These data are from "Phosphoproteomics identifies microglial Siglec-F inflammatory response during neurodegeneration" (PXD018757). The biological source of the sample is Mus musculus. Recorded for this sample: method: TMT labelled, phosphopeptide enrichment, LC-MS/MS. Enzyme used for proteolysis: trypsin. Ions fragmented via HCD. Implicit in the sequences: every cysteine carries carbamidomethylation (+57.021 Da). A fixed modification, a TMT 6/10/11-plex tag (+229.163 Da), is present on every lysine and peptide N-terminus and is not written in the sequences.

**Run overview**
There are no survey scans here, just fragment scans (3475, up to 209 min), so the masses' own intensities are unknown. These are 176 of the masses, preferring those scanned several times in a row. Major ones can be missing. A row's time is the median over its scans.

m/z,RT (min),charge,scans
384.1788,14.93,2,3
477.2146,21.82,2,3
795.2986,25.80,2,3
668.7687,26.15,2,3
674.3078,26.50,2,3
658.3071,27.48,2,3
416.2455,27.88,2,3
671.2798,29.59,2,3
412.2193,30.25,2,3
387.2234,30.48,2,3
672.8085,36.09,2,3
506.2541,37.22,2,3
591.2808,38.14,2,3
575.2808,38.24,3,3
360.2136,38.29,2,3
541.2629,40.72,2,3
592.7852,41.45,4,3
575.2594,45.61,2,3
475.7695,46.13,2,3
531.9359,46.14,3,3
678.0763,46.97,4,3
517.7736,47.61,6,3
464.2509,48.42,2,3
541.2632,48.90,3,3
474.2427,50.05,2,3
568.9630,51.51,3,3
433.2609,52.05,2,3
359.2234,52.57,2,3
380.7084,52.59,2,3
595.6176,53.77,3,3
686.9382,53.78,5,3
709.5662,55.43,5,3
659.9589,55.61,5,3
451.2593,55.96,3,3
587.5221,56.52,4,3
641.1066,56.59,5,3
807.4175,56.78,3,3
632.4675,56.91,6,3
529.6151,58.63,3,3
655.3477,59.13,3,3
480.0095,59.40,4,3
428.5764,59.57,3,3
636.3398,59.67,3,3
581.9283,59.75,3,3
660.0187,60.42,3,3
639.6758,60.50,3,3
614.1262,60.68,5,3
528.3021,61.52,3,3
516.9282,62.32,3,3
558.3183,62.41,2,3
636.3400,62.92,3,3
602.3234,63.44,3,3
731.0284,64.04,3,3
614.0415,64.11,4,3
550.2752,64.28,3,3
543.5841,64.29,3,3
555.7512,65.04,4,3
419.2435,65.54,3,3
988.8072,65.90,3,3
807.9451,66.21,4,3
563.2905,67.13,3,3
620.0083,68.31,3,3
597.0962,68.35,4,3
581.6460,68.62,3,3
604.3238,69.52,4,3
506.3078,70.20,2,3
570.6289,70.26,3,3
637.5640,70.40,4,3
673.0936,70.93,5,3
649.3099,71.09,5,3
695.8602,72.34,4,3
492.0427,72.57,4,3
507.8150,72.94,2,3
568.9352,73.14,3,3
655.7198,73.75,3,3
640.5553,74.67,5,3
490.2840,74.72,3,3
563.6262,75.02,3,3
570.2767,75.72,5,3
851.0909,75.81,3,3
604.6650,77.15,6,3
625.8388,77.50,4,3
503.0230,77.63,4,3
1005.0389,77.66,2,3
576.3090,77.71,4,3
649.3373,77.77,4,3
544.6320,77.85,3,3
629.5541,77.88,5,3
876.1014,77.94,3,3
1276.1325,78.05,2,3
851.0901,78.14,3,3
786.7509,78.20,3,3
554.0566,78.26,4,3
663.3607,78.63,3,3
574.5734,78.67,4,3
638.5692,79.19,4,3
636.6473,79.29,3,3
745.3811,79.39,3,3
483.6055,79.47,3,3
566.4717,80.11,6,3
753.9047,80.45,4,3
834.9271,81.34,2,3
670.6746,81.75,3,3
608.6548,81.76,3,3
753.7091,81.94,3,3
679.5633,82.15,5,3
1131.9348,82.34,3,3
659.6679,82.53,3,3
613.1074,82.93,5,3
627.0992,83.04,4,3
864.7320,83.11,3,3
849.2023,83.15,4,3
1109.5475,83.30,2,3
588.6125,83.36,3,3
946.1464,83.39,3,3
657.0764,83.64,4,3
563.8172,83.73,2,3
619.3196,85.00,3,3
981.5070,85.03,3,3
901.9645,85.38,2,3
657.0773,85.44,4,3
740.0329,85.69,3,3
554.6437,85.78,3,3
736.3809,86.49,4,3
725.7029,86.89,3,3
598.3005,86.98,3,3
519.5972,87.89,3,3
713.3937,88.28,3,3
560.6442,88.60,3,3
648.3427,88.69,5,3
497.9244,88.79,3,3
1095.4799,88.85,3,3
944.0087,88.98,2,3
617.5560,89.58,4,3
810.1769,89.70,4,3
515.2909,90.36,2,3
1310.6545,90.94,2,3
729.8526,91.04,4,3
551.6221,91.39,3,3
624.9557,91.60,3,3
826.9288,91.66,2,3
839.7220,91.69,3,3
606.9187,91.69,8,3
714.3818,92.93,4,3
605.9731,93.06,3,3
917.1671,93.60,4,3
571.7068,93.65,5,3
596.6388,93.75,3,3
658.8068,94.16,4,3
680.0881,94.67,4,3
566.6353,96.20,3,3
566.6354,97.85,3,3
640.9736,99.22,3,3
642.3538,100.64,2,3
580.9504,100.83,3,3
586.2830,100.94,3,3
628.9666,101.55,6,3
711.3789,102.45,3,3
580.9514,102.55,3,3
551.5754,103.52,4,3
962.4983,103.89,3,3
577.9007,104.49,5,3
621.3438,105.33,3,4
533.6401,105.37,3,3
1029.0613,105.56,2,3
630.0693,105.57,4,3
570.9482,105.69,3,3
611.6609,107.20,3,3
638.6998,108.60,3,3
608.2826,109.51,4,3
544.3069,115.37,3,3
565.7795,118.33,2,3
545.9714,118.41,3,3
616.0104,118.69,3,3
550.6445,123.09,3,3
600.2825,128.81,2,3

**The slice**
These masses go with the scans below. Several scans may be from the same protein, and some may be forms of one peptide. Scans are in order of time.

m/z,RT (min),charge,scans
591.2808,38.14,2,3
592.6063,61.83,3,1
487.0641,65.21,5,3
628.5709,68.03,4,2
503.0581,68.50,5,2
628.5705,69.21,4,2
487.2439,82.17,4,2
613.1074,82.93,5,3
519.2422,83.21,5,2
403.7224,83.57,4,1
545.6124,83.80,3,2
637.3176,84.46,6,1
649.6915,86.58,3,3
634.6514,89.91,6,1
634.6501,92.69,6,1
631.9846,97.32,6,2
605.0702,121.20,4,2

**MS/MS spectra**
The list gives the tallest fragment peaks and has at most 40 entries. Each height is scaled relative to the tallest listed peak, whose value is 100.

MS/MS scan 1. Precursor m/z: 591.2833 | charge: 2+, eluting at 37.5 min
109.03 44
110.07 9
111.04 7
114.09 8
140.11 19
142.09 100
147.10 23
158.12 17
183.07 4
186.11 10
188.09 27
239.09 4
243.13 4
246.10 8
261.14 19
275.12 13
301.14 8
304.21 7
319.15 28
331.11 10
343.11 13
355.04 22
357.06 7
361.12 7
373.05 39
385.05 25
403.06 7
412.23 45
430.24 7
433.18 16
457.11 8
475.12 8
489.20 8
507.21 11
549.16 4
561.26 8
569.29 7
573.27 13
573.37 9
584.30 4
Best candidate: unidentified

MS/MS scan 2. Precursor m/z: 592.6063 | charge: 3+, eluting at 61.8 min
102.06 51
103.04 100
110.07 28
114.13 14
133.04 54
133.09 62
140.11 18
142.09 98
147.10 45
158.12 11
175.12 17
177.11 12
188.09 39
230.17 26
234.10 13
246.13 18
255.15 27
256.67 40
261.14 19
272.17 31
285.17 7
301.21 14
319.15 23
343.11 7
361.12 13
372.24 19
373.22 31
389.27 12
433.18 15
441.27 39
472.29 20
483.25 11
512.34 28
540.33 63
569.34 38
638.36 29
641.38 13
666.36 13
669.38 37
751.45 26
Best candidate: AAS[Phospho]VECIS[Phospho]PVTPR (firm)
Protein: SHC-transforming protein 3 (Shc3, Q61120)
Peak identities: y1 +R = 175.12, y2 +P = 272.17, y3 +T = 373.22, y4 +V = 472.29, y5 +P = 569.34, y5(2+) = 285.17, b1 +A = 301.21, b2 +A = 372.24, y2-17 = 255.15, y6-98 = 638.36, y7-98 = 751.45, b3-98 = 441.27, b4-98 = 540.33, b5-98 = 669.38, immonium E = 102.06, immonium C(cam) = 133.04, intact tag = 230.17

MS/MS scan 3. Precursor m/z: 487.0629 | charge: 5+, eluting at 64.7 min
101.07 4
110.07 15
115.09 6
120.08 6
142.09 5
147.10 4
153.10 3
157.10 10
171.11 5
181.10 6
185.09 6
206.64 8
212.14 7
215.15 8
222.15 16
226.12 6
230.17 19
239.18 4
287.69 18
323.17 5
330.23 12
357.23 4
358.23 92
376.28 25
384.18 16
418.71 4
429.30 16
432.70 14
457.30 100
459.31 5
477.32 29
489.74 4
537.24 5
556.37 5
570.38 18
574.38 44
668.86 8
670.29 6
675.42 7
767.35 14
Best candidate: QVLPSGASHFT[Phospho]PPQTPTK (fair); else QVLPSGAS[Phospho]HFTPPQTPTK (speculative); else QVLPS[Phospho]GASHFTPPQTPTK (speculative)
The peaks do not settle the modification site.
Protein: Caskin-1 (Caskin1, Q6P9K8)
Peak identities for the leading candidate: y1 +K = 376.28, y2 +T = 477.32, y3 +P = 574.38, y3(2+) = 287.69, y4 +T = 675.42, b1 +Q = 358.23, b2 +V = 457.30, b3 +L = 570.38, y2-18 = 459.31, y3-18 = 556.37, b11-98(2+) = 668.86, a1 = 330.23, a2 = 429.30, PS-28 internal = 157.10, PS internal = 185.09, PQ internal = 226.12, PPQ internal = 323.17, PSGASH internal = 537.24, immonium Q = 101.07, immonium H = 110.07, immonium F = 120.08, intact tag = 230.17

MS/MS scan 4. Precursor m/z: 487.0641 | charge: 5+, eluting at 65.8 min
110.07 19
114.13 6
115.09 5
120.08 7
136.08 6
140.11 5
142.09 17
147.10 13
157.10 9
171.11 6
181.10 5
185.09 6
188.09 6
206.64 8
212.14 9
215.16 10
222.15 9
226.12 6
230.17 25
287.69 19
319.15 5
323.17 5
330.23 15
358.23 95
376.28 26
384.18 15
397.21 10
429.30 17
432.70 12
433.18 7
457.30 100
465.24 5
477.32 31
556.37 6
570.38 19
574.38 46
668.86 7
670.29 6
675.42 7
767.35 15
Best candidate: QVLPSGASHFT[Phospho]PPQTPTK (tentative); else QVLPSGAS[Phospho]HFTPPQTPTK (speculative); else QVLPS[Phospho]GASHFTPPQTPTK (speculative)
The peaks do not settle the modification site.
Protein: Caskin-1 (Caskin1, Q6P9K8)
Peak identities for the leading candidate: y1 +K = 376.28, y2 +T = 477.32, y3 +P = 574.38, y3(2+) = 287.69, y4 +T = 675.42, b1 +Q = 358.23, b2 +V = 457.30, b3 +L = 570.38, y3-18 = 556.37, b11-98(2+) = 668.86, a1 = 330.23, a2 = 429.30, PS-28 internal = 157.10, PS internal = 185.09, PQ internal = 226.12, PPQ internal = 323.17, immonium H = 110.07, immonium F = 120.08, intact tag = 230.17

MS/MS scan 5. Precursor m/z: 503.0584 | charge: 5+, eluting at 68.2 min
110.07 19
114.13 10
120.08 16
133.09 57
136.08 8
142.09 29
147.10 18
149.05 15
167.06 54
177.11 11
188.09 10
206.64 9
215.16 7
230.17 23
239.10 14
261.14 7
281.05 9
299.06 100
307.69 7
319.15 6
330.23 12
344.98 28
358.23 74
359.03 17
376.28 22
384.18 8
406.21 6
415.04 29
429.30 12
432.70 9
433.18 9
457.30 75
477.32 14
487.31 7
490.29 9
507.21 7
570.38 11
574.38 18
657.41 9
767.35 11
Best candidate: QVLPSGASHFT[Phospho]PPQT[Phospho]PTK (tentative); else QVLPSGAS[Phospho]HFTPPQT[Phospho]PTK (speculative); else QVLPS[Phospho]GASHFTPPQT[Phospho]PTK (speculative)
The peaks do not settle the modification site.
Protein: Caskin-1 (Caskin1, Q6P9K8)
Peak identities for the leading candidate: y1 +K = 376.28, y2 +T = 477.32, y3 +P = 574.38, b1 +Q = 358.23, b2 +V = 457.30, b3 +L = 570.38, y4-98 = 657.41, y7-98(2+) = 490.29, a1 = 330.23, a2 = 429.30, immonium H = 110.07, immonium F = 120.08, intact tag = 230.17

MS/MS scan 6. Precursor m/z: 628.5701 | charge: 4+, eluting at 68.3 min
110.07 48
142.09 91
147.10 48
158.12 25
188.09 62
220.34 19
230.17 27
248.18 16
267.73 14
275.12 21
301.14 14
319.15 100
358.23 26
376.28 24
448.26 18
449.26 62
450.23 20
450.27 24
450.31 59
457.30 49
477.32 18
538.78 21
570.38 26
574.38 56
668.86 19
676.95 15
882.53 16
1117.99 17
Best candidate: QVLPSGASHFT[Phospho]PPQT[Phospho]PTK (tentative); else QVLPS[Phospho]GASHFTPPQT[Phospho]PTK (speculative); else QVLPSGAS[Phospho]HFTPPQT[Phospho]PTK (speculative)
The peaks do not settle the modification site.
Protein: Caskin-1 (Caskin1, Q6P9K8)
Peak identities for the leading candidate: y1 +K = 376.28, y2 +T = 477.32, y3 +P = 574.38, b1 +Q = 358.23, b2 +V = 457.30, b3 +L = 570.38, b7 = 882.53, b11-98(2+) = 668.86, immonium H = 110.07, intact tag = 230.17

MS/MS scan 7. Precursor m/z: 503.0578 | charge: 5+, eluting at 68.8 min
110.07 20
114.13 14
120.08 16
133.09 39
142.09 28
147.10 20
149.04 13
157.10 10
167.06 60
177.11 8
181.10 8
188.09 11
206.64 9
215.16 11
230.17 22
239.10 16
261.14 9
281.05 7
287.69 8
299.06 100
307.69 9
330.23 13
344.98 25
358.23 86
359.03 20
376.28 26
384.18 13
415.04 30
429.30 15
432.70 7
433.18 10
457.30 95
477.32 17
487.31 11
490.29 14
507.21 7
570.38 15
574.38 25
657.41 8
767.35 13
Best candidate: QVLPSGASHFT[Phospho]PPQT[Phospho]PTK (tentative); else QVLPSGAS[Phospho]HFTPPQT[Phospho]PTK (speculative); else QVLPS[Phospho]GASHFTPPQT[Phospho]PTK (speculative)
The peaks do not settle the modification site.
Protein: Caskin-1 (Caskin1, Q6P9K8)
Peak identities for the leading candidate: y1 +K = 376.28, y2 +T = 477.32, y3 +P = 574.38, y3(2+) = 287.69, b1 +Q = 358.23, b2 +V = 457.30, b3 +L = 570.38, y4-98 = 657.41, y7-98(2+) = 490.29, a1 = 330.23, a2 = 429.30, immonium H = 110.07, immonium F = 120.08, intact tag = 230.17

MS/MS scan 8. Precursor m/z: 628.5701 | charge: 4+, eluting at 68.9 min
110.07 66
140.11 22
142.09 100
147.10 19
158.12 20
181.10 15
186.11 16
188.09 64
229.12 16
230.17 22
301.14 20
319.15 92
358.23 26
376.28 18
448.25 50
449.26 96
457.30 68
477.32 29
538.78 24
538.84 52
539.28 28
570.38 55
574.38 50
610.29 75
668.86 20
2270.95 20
Best candidate: QVLPSGASHFT[Phospho]PPQT[Phospho]PTK (tentative); else QVLPSGAS[Phospho]HFTPPQT[Phospho]PTK (speculative); else QVLPS[Phospho]GASHFTPPQT[Phospho]PTK (speculative)
The peaks do not settle the modification site.
Protein: Caskin-1 (Caskin1, Q6P9K8)
Peak identities for the leading candidate: y1 +K = 376.28, y2 +T = 477.32, y3 +P = 574.38, y7(2+) = 539.28, b1 +Q = 358.23, b2 +V = 457.30, b3 +L = 570.38, b11-98(2+) = 668.86, immonium H = 110.07, intact tag = 230.17

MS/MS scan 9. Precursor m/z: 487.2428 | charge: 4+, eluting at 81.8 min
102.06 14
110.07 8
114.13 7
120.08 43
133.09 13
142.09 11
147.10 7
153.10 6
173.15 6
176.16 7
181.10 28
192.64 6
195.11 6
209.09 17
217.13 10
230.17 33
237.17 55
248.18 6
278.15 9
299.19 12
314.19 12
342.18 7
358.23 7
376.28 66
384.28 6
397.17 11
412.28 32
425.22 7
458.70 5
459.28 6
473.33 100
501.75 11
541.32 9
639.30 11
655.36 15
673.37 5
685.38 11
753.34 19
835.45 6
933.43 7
Best candidate: S[Phospho]LENPT[Phospho]PPFTPK (good); else S[Phospho]LENPTPPFT[Phospho]PK (speculative)
The peaks do not settle the modification site.
Protein: Rho guanine nucleotide exchange factor 11 (Arhgef11, Q68FM7)
Peak identities for the leading candidate: y1 +K = 376.28, y2 +P = 473.33, y2(2+) = 237.17, b1 +S[Phospho] = 397.17, b3 +LE = 639.30, b4 +N = 753.34, b2-98 = 412.28, b3-98 = 541.32, b4-98 = 655.36, b6-98 = 933.43, PP internal = 195.11, PPF internal = 342.18, immonium E = 102.06, immonium F = 120.08, intact tag = 230.17

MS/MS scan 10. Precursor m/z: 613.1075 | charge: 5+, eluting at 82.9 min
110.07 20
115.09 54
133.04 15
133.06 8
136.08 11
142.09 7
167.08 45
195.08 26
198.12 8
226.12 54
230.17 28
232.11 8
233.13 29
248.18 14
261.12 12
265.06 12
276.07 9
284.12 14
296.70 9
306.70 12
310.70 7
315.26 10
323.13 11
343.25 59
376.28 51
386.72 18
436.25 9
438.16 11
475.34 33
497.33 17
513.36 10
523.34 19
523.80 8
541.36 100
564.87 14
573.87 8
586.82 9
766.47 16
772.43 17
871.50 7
Best candidate: LPTPQPYPS[Phospho]PQDCVEATVCHVK (fair); else LPTPQPY[Phospho]PSPQDCVEATVCHVK (speculative)
The peaks do not settle the modification site.
Protein: Apoptosis-inducing factor 3 (Aifm3, Q3TY86)
Peak identities for the leading candidate: y1 +K = 376.28, y2 +V = 475.34, y3(2+) +H = 306.70, y4 +C = 772.43, y4(2+) = 386.72, y5 +V = 871.50, y5(2+) = 436.25, y8(2+) +EAT = 586.82, b1 +L = 343.25, b3 +PT = 541.36, b5 +PQ = 766.47, b3-18 = 523.34, a1 = 315.26, a3 = 513.36, PQ-28 internal = 198.12, PQ internal = 226.12, PY-28 internal = 233.13, PY internal = 261.12, PS[Phospho] internal = 265.06, DC internal = 276.07, immonium H = 110.07, immonium C(cam) = 133.04, immonium Y = 136.08, intact tag = 230.17

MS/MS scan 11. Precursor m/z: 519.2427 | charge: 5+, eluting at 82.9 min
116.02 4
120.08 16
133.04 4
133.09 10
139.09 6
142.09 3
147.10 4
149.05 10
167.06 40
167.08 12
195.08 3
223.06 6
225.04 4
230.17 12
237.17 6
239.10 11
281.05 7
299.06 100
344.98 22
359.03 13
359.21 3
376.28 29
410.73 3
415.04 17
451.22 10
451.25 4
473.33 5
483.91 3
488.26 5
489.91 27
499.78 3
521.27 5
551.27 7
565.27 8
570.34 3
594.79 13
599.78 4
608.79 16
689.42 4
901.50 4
Best candidate: EECPRPMSIS[Phospho]PPDFS[Phospho]PK (good); else EECPRPMS[Phospho]ISPPDFS[Phospho]PK (speculative)
The peaks do not settle the modification site.
Protein: Microtubule-associated protein 1B (Map1b, P14873)
Peak identities for the leading candidate: y1 +K = 376.28, y2 +P = 473.33, y2(2+) = 237.17, b1 +E = 359.21, b2 +E = 488.26, b5(2+) +CPR = 451.22, b7(2+) +PM = 565.27, b8(2+) +S = 608.79, y4-98 = 689.42, y6-98 = 901.50, y6-98(2+) = 451.25, y7-98(2+) = 499.78, b8-18(2+) = 599.78, immonium F = 120.08, immonium C(cam) = 133.04, intact tag = 230.17

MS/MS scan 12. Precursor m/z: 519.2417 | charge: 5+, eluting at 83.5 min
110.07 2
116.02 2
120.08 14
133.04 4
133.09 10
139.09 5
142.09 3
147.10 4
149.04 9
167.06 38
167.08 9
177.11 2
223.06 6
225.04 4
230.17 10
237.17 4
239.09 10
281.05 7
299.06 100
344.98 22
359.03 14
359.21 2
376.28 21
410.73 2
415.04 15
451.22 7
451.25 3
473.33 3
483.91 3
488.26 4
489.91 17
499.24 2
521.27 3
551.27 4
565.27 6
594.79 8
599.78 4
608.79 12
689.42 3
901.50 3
Same precursor as scan 11. Recurring here: that scan's b1, b2, b5(2+), b7(2+), b8(2+), y1, y2 and y2(2+).
Best candidate: EECPRPMSIS[Phospho]PPDFS[Phospho]PK (good); else EECPRPMS[Phospho]ISPPDFS[Phospho]PK (speculative)
The peaks do not settle the modification site.
Protein: Microtubule-associated protein 1B (Map1b, P14873)
Peak identities for the leading candidate: y1 +K = 376.28, y2 +P = 473.33, y2(2+) = 237.17, b1 +E = 359.21, b2 +E = 488.26, b5(2+) +CPR = 451.22, b7(2+) +PM = 565.27, b8(2+) +S = 608.79, y4-98 = 689.42, y6-98 = 901.50, y6-98(2+) = 451.25, b8-18(2+) = 599.78, immonium F = 120.08, immonium C(cam) = 133.04, intact tag = 230.17

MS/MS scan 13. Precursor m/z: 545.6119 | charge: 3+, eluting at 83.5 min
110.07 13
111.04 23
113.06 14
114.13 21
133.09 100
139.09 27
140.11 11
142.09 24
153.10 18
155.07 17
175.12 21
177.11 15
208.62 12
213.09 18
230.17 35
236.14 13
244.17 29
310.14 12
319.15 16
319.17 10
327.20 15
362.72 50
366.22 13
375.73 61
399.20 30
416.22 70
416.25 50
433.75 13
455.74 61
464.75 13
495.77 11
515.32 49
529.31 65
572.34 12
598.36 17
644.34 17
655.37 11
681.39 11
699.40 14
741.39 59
Best candidate: WVTT[Phospho]PPDIPGSR (tentative); else WVT[Phospho]TPPDIPGSR (speculative)
The peaks do not settle the modification site.
Protein: Mitochondrial outer membrane protein SLC25A46 (Slc25a46, Q9CQS4)
Peak identities for the leading candidate: y1 +R = 175.12, y3 +GS = 319.17, y4 +P = 416.22, y4(2+) = 208.62, y5 +I = 529.31, y6 +D = 644.34, y7 +P = 741.39, b1 +W = 416.25, b2 +V = 515.32, y4-17 = 399.20, b3-18 = 598.36, b4-98 = 699.40, PPD internal = 310.14, intact tag = 230.17

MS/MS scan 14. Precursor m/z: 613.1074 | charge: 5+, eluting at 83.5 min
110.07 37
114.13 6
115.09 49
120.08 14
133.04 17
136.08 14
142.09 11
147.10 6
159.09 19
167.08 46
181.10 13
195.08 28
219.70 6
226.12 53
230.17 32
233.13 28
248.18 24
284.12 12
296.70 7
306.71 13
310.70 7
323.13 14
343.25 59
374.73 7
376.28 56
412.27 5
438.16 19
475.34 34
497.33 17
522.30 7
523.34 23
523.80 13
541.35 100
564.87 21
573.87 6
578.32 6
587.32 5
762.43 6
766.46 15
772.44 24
Best candidate: LPTPQPYPS[Phospho]PQDCVEATVCHVK (fair); else LPTPQPY[Phospho]PSPQDCVEATVCHVK (speculative)
The peaks do not settle the modification site.
Protein: Apoptosis-inducing factor 3 (Aifm3, Q3TY86)
Peak identities for the leading candidate: y1 +K = 376.28, y2 +V = 475.34, y3(2+) +H = 306.71, y4 +C = 772.44, y7(2+) +ATV = 522.30, b1 +L = 343.25, b3 +PT = 541.35, b5 +PQ = 766.46, b3-18 = 523.34, PQ internal = 226.12, immonium H = 110.07, immonium C(cam) = 133.04, immonium Y = 136.08, intact tag = 230.17

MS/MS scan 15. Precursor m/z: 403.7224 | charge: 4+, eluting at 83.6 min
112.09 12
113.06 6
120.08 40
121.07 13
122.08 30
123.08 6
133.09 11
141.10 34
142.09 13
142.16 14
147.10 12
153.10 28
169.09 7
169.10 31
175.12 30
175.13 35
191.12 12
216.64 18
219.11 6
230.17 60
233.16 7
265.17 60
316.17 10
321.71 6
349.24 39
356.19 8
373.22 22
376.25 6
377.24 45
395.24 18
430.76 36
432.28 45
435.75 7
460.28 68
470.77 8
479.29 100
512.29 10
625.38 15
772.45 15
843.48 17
Best candidate: FT[Phospho]PPAFIRPTR (firm)
Protein: PHD finger protein 24 (Phf24, Q80TL4)
Peak identities: y1 +R = 175.12, y3 +PT = 373.22, y5(2+) +IR = 321.71, y6(2+) +F = 395.24, y7(2+) +A = 430.76, y8(2+) +P = 479.29, b1 +F = 377.24, y3-17 = 356.19, y4-17 = 512.29, y5-17 = 625.38, y6-17 = 772.45, y7-17 = 843.48, y8-17(2+) = 470.77, b2-98 = 460.28, a1 = 349.24, PA-28 internal = 141.10, PA internal = 169.10, AF-28 internal = 191.12, AF internal = 219.11, PAF internal = 316.17, immonium R-17 = 112.09, immonium F = 120.08, intact tag = 230.17

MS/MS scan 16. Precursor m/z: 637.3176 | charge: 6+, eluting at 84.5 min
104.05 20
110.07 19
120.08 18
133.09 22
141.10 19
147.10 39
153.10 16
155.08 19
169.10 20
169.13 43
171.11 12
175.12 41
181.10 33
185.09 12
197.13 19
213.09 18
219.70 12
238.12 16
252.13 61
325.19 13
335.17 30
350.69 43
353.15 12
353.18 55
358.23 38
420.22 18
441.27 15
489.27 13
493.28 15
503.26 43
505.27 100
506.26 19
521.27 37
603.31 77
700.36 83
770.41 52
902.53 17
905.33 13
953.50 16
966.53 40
Best candidate: GAM[Oxidation]PPAPVPPGT[Phospho]PAPPGPATM[Oxidation]MPDGTLGLTPPTTER (speculative); else GAM[Oxidation]PPAPVPPGTPAPPGPATM[Oxidation]MPDGTLGLT[Phospho]PPTTER (speculative); else GAM[Oxidation]PPAPVPPGTPAPPGPATM[Oxidation]MPDGT[Phospho]LGLTPPTTER (speculative)
The peaks do not settle the modification site.
Protein: Non-POU domain-containing octamer-binding protein (Nono, Q99K48), if the peptide is right
Peak identities for the leading candidate: y1 +R = 175.12, y4 +TTE = 506.26, y5 +P = 603.31, y6 +P = 700.36, y6(2+) = 350.69, b2 +GA = 358.23, b3 +M[Oxidation] = 505.27, b6 +PPA = 770.41, b8 +PV = 966.53, y9-18 = 953.50, b3-64 = 441.27, b8-64 = 902.53, PA-28 internal = 141.10, PG internal = 155.08, PA internal = 169.10, PV-28 internal = 169.13, LG internal = 171.11, PD-28 internal = 185.09, PV internal = 197.13, PD internal = 213.09, PPG internal = 252.13, PAPPG internal = 420.22, PPGPAT internal = 521.27, immonium M = 104.05

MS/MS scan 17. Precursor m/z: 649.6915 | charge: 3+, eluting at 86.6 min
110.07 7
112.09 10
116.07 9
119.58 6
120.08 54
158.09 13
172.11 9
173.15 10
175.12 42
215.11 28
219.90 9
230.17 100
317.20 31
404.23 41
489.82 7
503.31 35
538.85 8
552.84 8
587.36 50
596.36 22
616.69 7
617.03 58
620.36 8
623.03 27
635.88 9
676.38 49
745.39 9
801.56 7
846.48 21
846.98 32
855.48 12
Best candidate: SSPFKVS[Phospho]PLSFGR (firm)
Protein: Caveolae-associated protein 2 (Cavin2, Q63918)
Peak identities: y1 +R = 175.12, y6 = 676.38, b1 +S = 317.20, b2 +S = 404.23, b5(2+) +PFK = 503.31, b6(2+) +V = 552.84, y1-17 = 158.09, y2-17 = 215.11, y7-98 = 745.39, b7-98(2+) = 587.36, b8-98(2+) = 635.88, p-98(3+) = 617.03, immonium R-17 = 112.09, immonium F = 120.08, intact tag = 230.17

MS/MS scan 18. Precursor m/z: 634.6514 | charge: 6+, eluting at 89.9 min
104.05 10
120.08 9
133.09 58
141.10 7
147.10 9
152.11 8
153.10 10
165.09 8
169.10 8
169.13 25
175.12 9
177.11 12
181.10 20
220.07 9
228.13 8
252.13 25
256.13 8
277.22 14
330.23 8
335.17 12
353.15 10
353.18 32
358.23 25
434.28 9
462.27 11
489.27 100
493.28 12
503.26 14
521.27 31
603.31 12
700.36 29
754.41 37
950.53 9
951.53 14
Best candidate: GAMPPAPVPPGTPAPPGPATM[Oxidation]MPDGTLGLT[Phospho]PPTTER (tentative); else GAMPPAPVPPGT[Phospho]PAPPGPATMM[Oxidation]PDGTLGLTPPTTER (speculative); else GAMPPAPVPPGT[Phospho]PAPPGPATM[Oxidation]MPDGTLGLTPPTTER (speculative)
The peaks do not settle the modification site.
Protein: Non-POU domain-containing octamer-binding protein (Nono, Q99K48), if the peptide is right
Peak identities for the leading candidate: y1 +R = 175.12, y5 = 603.31, y6 +P = 700.36, b2 +GA = 358.23, b3 +M = 489.27, b6 +PPA = 754.41, b8 +PV = 950.53, a2 = 330.23, PPG internal = 252.13, PGT internal = 256.13, PPGT internal = 353.18, PPAPV internal = 462.27, PPGTPA internal = 521.27, immonium M = 104.05

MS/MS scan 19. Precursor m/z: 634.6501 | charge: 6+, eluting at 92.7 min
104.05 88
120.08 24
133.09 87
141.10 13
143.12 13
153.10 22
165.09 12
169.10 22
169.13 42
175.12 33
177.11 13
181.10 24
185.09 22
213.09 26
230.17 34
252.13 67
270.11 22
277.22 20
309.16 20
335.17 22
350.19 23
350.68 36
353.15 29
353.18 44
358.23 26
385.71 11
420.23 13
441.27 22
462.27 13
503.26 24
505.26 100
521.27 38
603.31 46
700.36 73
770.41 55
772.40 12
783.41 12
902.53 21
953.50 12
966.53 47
Best candidate: GAM[Oxidation]PPAPVPPGTPAPPGPATMMPDGTLGLT[Phospho]PPTTER (fair); else GAM[Oxidation]PPAPVPPGT[Phospho]PAPPGPATMMPDGTLGLTPPTTER (speculative); else GAM[Oxidation]PPAPVPPGTPAPPGPATMMPDGT[Phospho]LGLTPPTTER (speculative)
The peaks do not settle the modification site.
Protein: Non-POU domain-containing octamer-binding protein (Nono, Q99K48)
Peak identities for the leading candidate: y1 +R = 175.12, y5 = 603.31, y6 +P = 700.36, y6(2+) = 350.68, b2 +GA = 358.23, b3 +M[Oxidation] = 505.26, b6 +PPA = 770.41, b8 +PV = 966.53, y7-98 = 783.41, y9-98 = 953.50, b3-64 = 441.27, b8-64 = 902.53, PA-28 internal = 141.10, PA internal = 169.10, PD-28 internal = 185.09, PD internal = 213.09, PPG internal = 252.13, PDG internal = 270.11, PPGT internal = 353.18, PAPPG internal = 420.23, PPAPV internal = 462.27, PPGTPA internal = 521.27, immonium M = 104.05, intact tag = 230.17

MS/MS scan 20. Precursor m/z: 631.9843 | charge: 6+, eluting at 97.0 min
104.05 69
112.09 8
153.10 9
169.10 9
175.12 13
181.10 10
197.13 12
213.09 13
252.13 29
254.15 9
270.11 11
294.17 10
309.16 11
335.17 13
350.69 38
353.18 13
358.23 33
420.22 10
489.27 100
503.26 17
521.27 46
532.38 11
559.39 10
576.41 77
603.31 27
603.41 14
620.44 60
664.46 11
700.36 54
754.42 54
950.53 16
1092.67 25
Best candidate: GAMPPAPVPPGTPAPPGPATMMPDGTLGLT[Phospho]PPTTER (speculative); else GAMPPAPVPPGT[Phospho]PAPPGPATMMPDGTLGLTPPTTER (speculative); else GAMPPAPVPPGTPAPPGPATMMPDGT[Phospho]LGLTPPTTER (speculative)
The peaks do not settle the modification site.
Protein: Non-POU domain-containing octamer-binding protein (Nono, Q99K48), if the peptide is right
Peak identities for the leading candidate: y1 +R = 175.12, y5 = 603.31, y6 +P = 700.36, y6(2+) = 350.69, b2 +GA = 358.23, b3 +M = 489.27, b6 +PPA = 754.42, b8 +PV = 950.53, PA internal = 169.10, PV internal = 197.13, PD internal = 213.09, PPG internal = 252.13, PDG internal = 270.11, PPGT internal = 353.18, PAPPG internal = 420.22, PPGTPA internal = 521.27, immonium M = 104.05, immonium R-17 = 112.09

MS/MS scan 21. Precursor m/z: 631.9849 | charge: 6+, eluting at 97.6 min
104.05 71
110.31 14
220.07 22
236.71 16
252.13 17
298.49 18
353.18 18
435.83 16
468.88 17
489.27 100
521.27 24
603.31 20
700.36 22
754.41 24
Best candidate: GAMPPAPVPPGTPAPPGPATMMPDGTLGLT[Phospho]PPTTER (tentative); else GAMPPAPVPPGT[Phospho]PAPPGPATMMPDGTLGLTPPTTER (speculative)
The peaks do not settle the modification site.
Protein: Non-POU domain-containing octamer-binding protein (Nono, Q99K48), if the peptide is right
Peak identities for the leading candidate: y5 = 603.31, y6 +P = 700.36, b3 +GAM = 489.27, b6 +PPA = 754.41, PPG internal = 252.13, PPGT internal = 353.18, PPGTPA internal = 521.27, immonium M = 104.05

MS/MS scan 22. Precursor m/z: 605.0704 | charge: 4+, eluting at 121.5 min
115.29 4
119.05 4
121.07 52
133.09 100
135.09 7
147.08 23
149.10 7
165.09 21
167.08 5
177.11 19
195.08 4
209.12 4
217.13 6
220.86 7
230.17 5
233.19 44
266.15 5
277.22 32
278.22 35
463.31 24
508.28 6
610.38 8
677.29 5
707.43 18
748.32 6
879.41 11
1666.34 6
Best candidate: S[Phospho]PNSAILLS[Phospho]PVEIPFSK (tentative); else S[Phospho]PNS[Phospho]AILLSPVEIPFSK (tentative)
The peaks do not settle the modification site.
Protein: Syntabulin (Sybu, Q8BHS8)
Peak identities for the leading candidate: y2 +SK = 463.31, y3 +F = 610.38, y4 +P = 707.43, b6 = 879.41, b4-18 = 677.29, b5-18 = 748.32, intact tag = 230.17

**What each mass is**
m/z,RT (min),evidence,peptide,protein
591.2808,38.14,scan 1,unknown,-
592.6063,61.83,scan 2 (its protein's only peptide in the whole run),AAS[Phospho]VECIS[Phospho]PVTPR,Shc3 (rests on one peptide)
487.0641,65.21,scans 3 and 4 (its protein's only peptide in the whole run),QVLPSGASHFT[Phospho]PPQTPTK (site uncertain),Caskin1 (rests on one peptide)
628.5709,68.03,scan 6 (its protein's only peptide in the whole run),QVLPSGASHFT[Phospho]PPQT[Phospho]PTK (site uncertain),Caskin1 (rests on one peptide)
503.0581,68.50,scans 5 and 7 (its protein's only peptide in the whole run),QVLPSGASHFT[Phospho]PPQT[Phospho]PTK (site uncertain),Caskin1 (rests on one peptide)
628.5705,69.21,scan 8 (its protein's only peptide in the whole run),QVLPSGASHFT[Phospho]PPQT[Phospho]PTK (site uncertain),Caskin1 (rests on one peptide)
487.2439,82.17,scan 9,S[Phospho]LENPT[Phospho]PPFTPK (site uncertain),Arhgef11
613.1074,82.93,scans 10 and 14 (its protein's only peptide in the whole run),LPTPQPYPS[Phospho]PQDCVEATVCHVK (site uncertain),Aifm3 (rests on one peptide)
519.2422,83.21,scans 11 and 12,EECPRPMSIS[Phospho]PPDFS[Phospho]PK (site uncertain),Map1b
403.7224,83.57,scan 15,FT[Phospho]PPAFIRPTR,Phf24
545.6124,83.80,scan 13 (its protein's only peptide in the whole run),WVTT[Phospho]PPDIPGSR (site uncertain),Slc25a46 (rests on one peptide)
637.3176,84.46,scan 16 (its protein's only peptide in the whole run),GAM[Oxidation]PPAPVPPGT[Phospho]PAPPGPATM[Oxidation]MPDGTLGLTPPTTER (only a guess),"Nono, if the peptide is right (rests on one peptide)"
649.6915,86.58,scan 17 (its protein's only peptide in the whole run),SSPFKVS[Phospho]PLSFGR,Cavin2 (rests on one peptide)
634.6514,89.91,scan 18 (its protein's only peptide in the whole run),GAMPPAPVPPGTPAPPGPATM[Oxidation]MPDGTLGLT[Phospho]PPTTER (only a guess),"Nono, if the peptide is right (rests on one peptide)"
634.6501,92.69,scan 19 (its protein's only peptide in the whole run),GAM[Oxidation]PPAPVPPGTPAPPGPATMMPDGTLGLT[Phospho]PPTTER (site uncertain),Nono (rests on one peptide)
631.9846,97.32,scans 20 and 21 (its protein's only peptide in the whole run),GAMPPAPVPPGTPAPPGPATMMPDGTLGLT[Phospho]PPTTER (only a guess),"Nono, if the peptide is right (rests on one peptide)"
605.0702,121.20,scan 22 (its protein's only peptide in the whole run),S[Phospho]PNSAILLS[Phospho]PVEIPFSK (site uncertain),Sybu (rests on one peptide)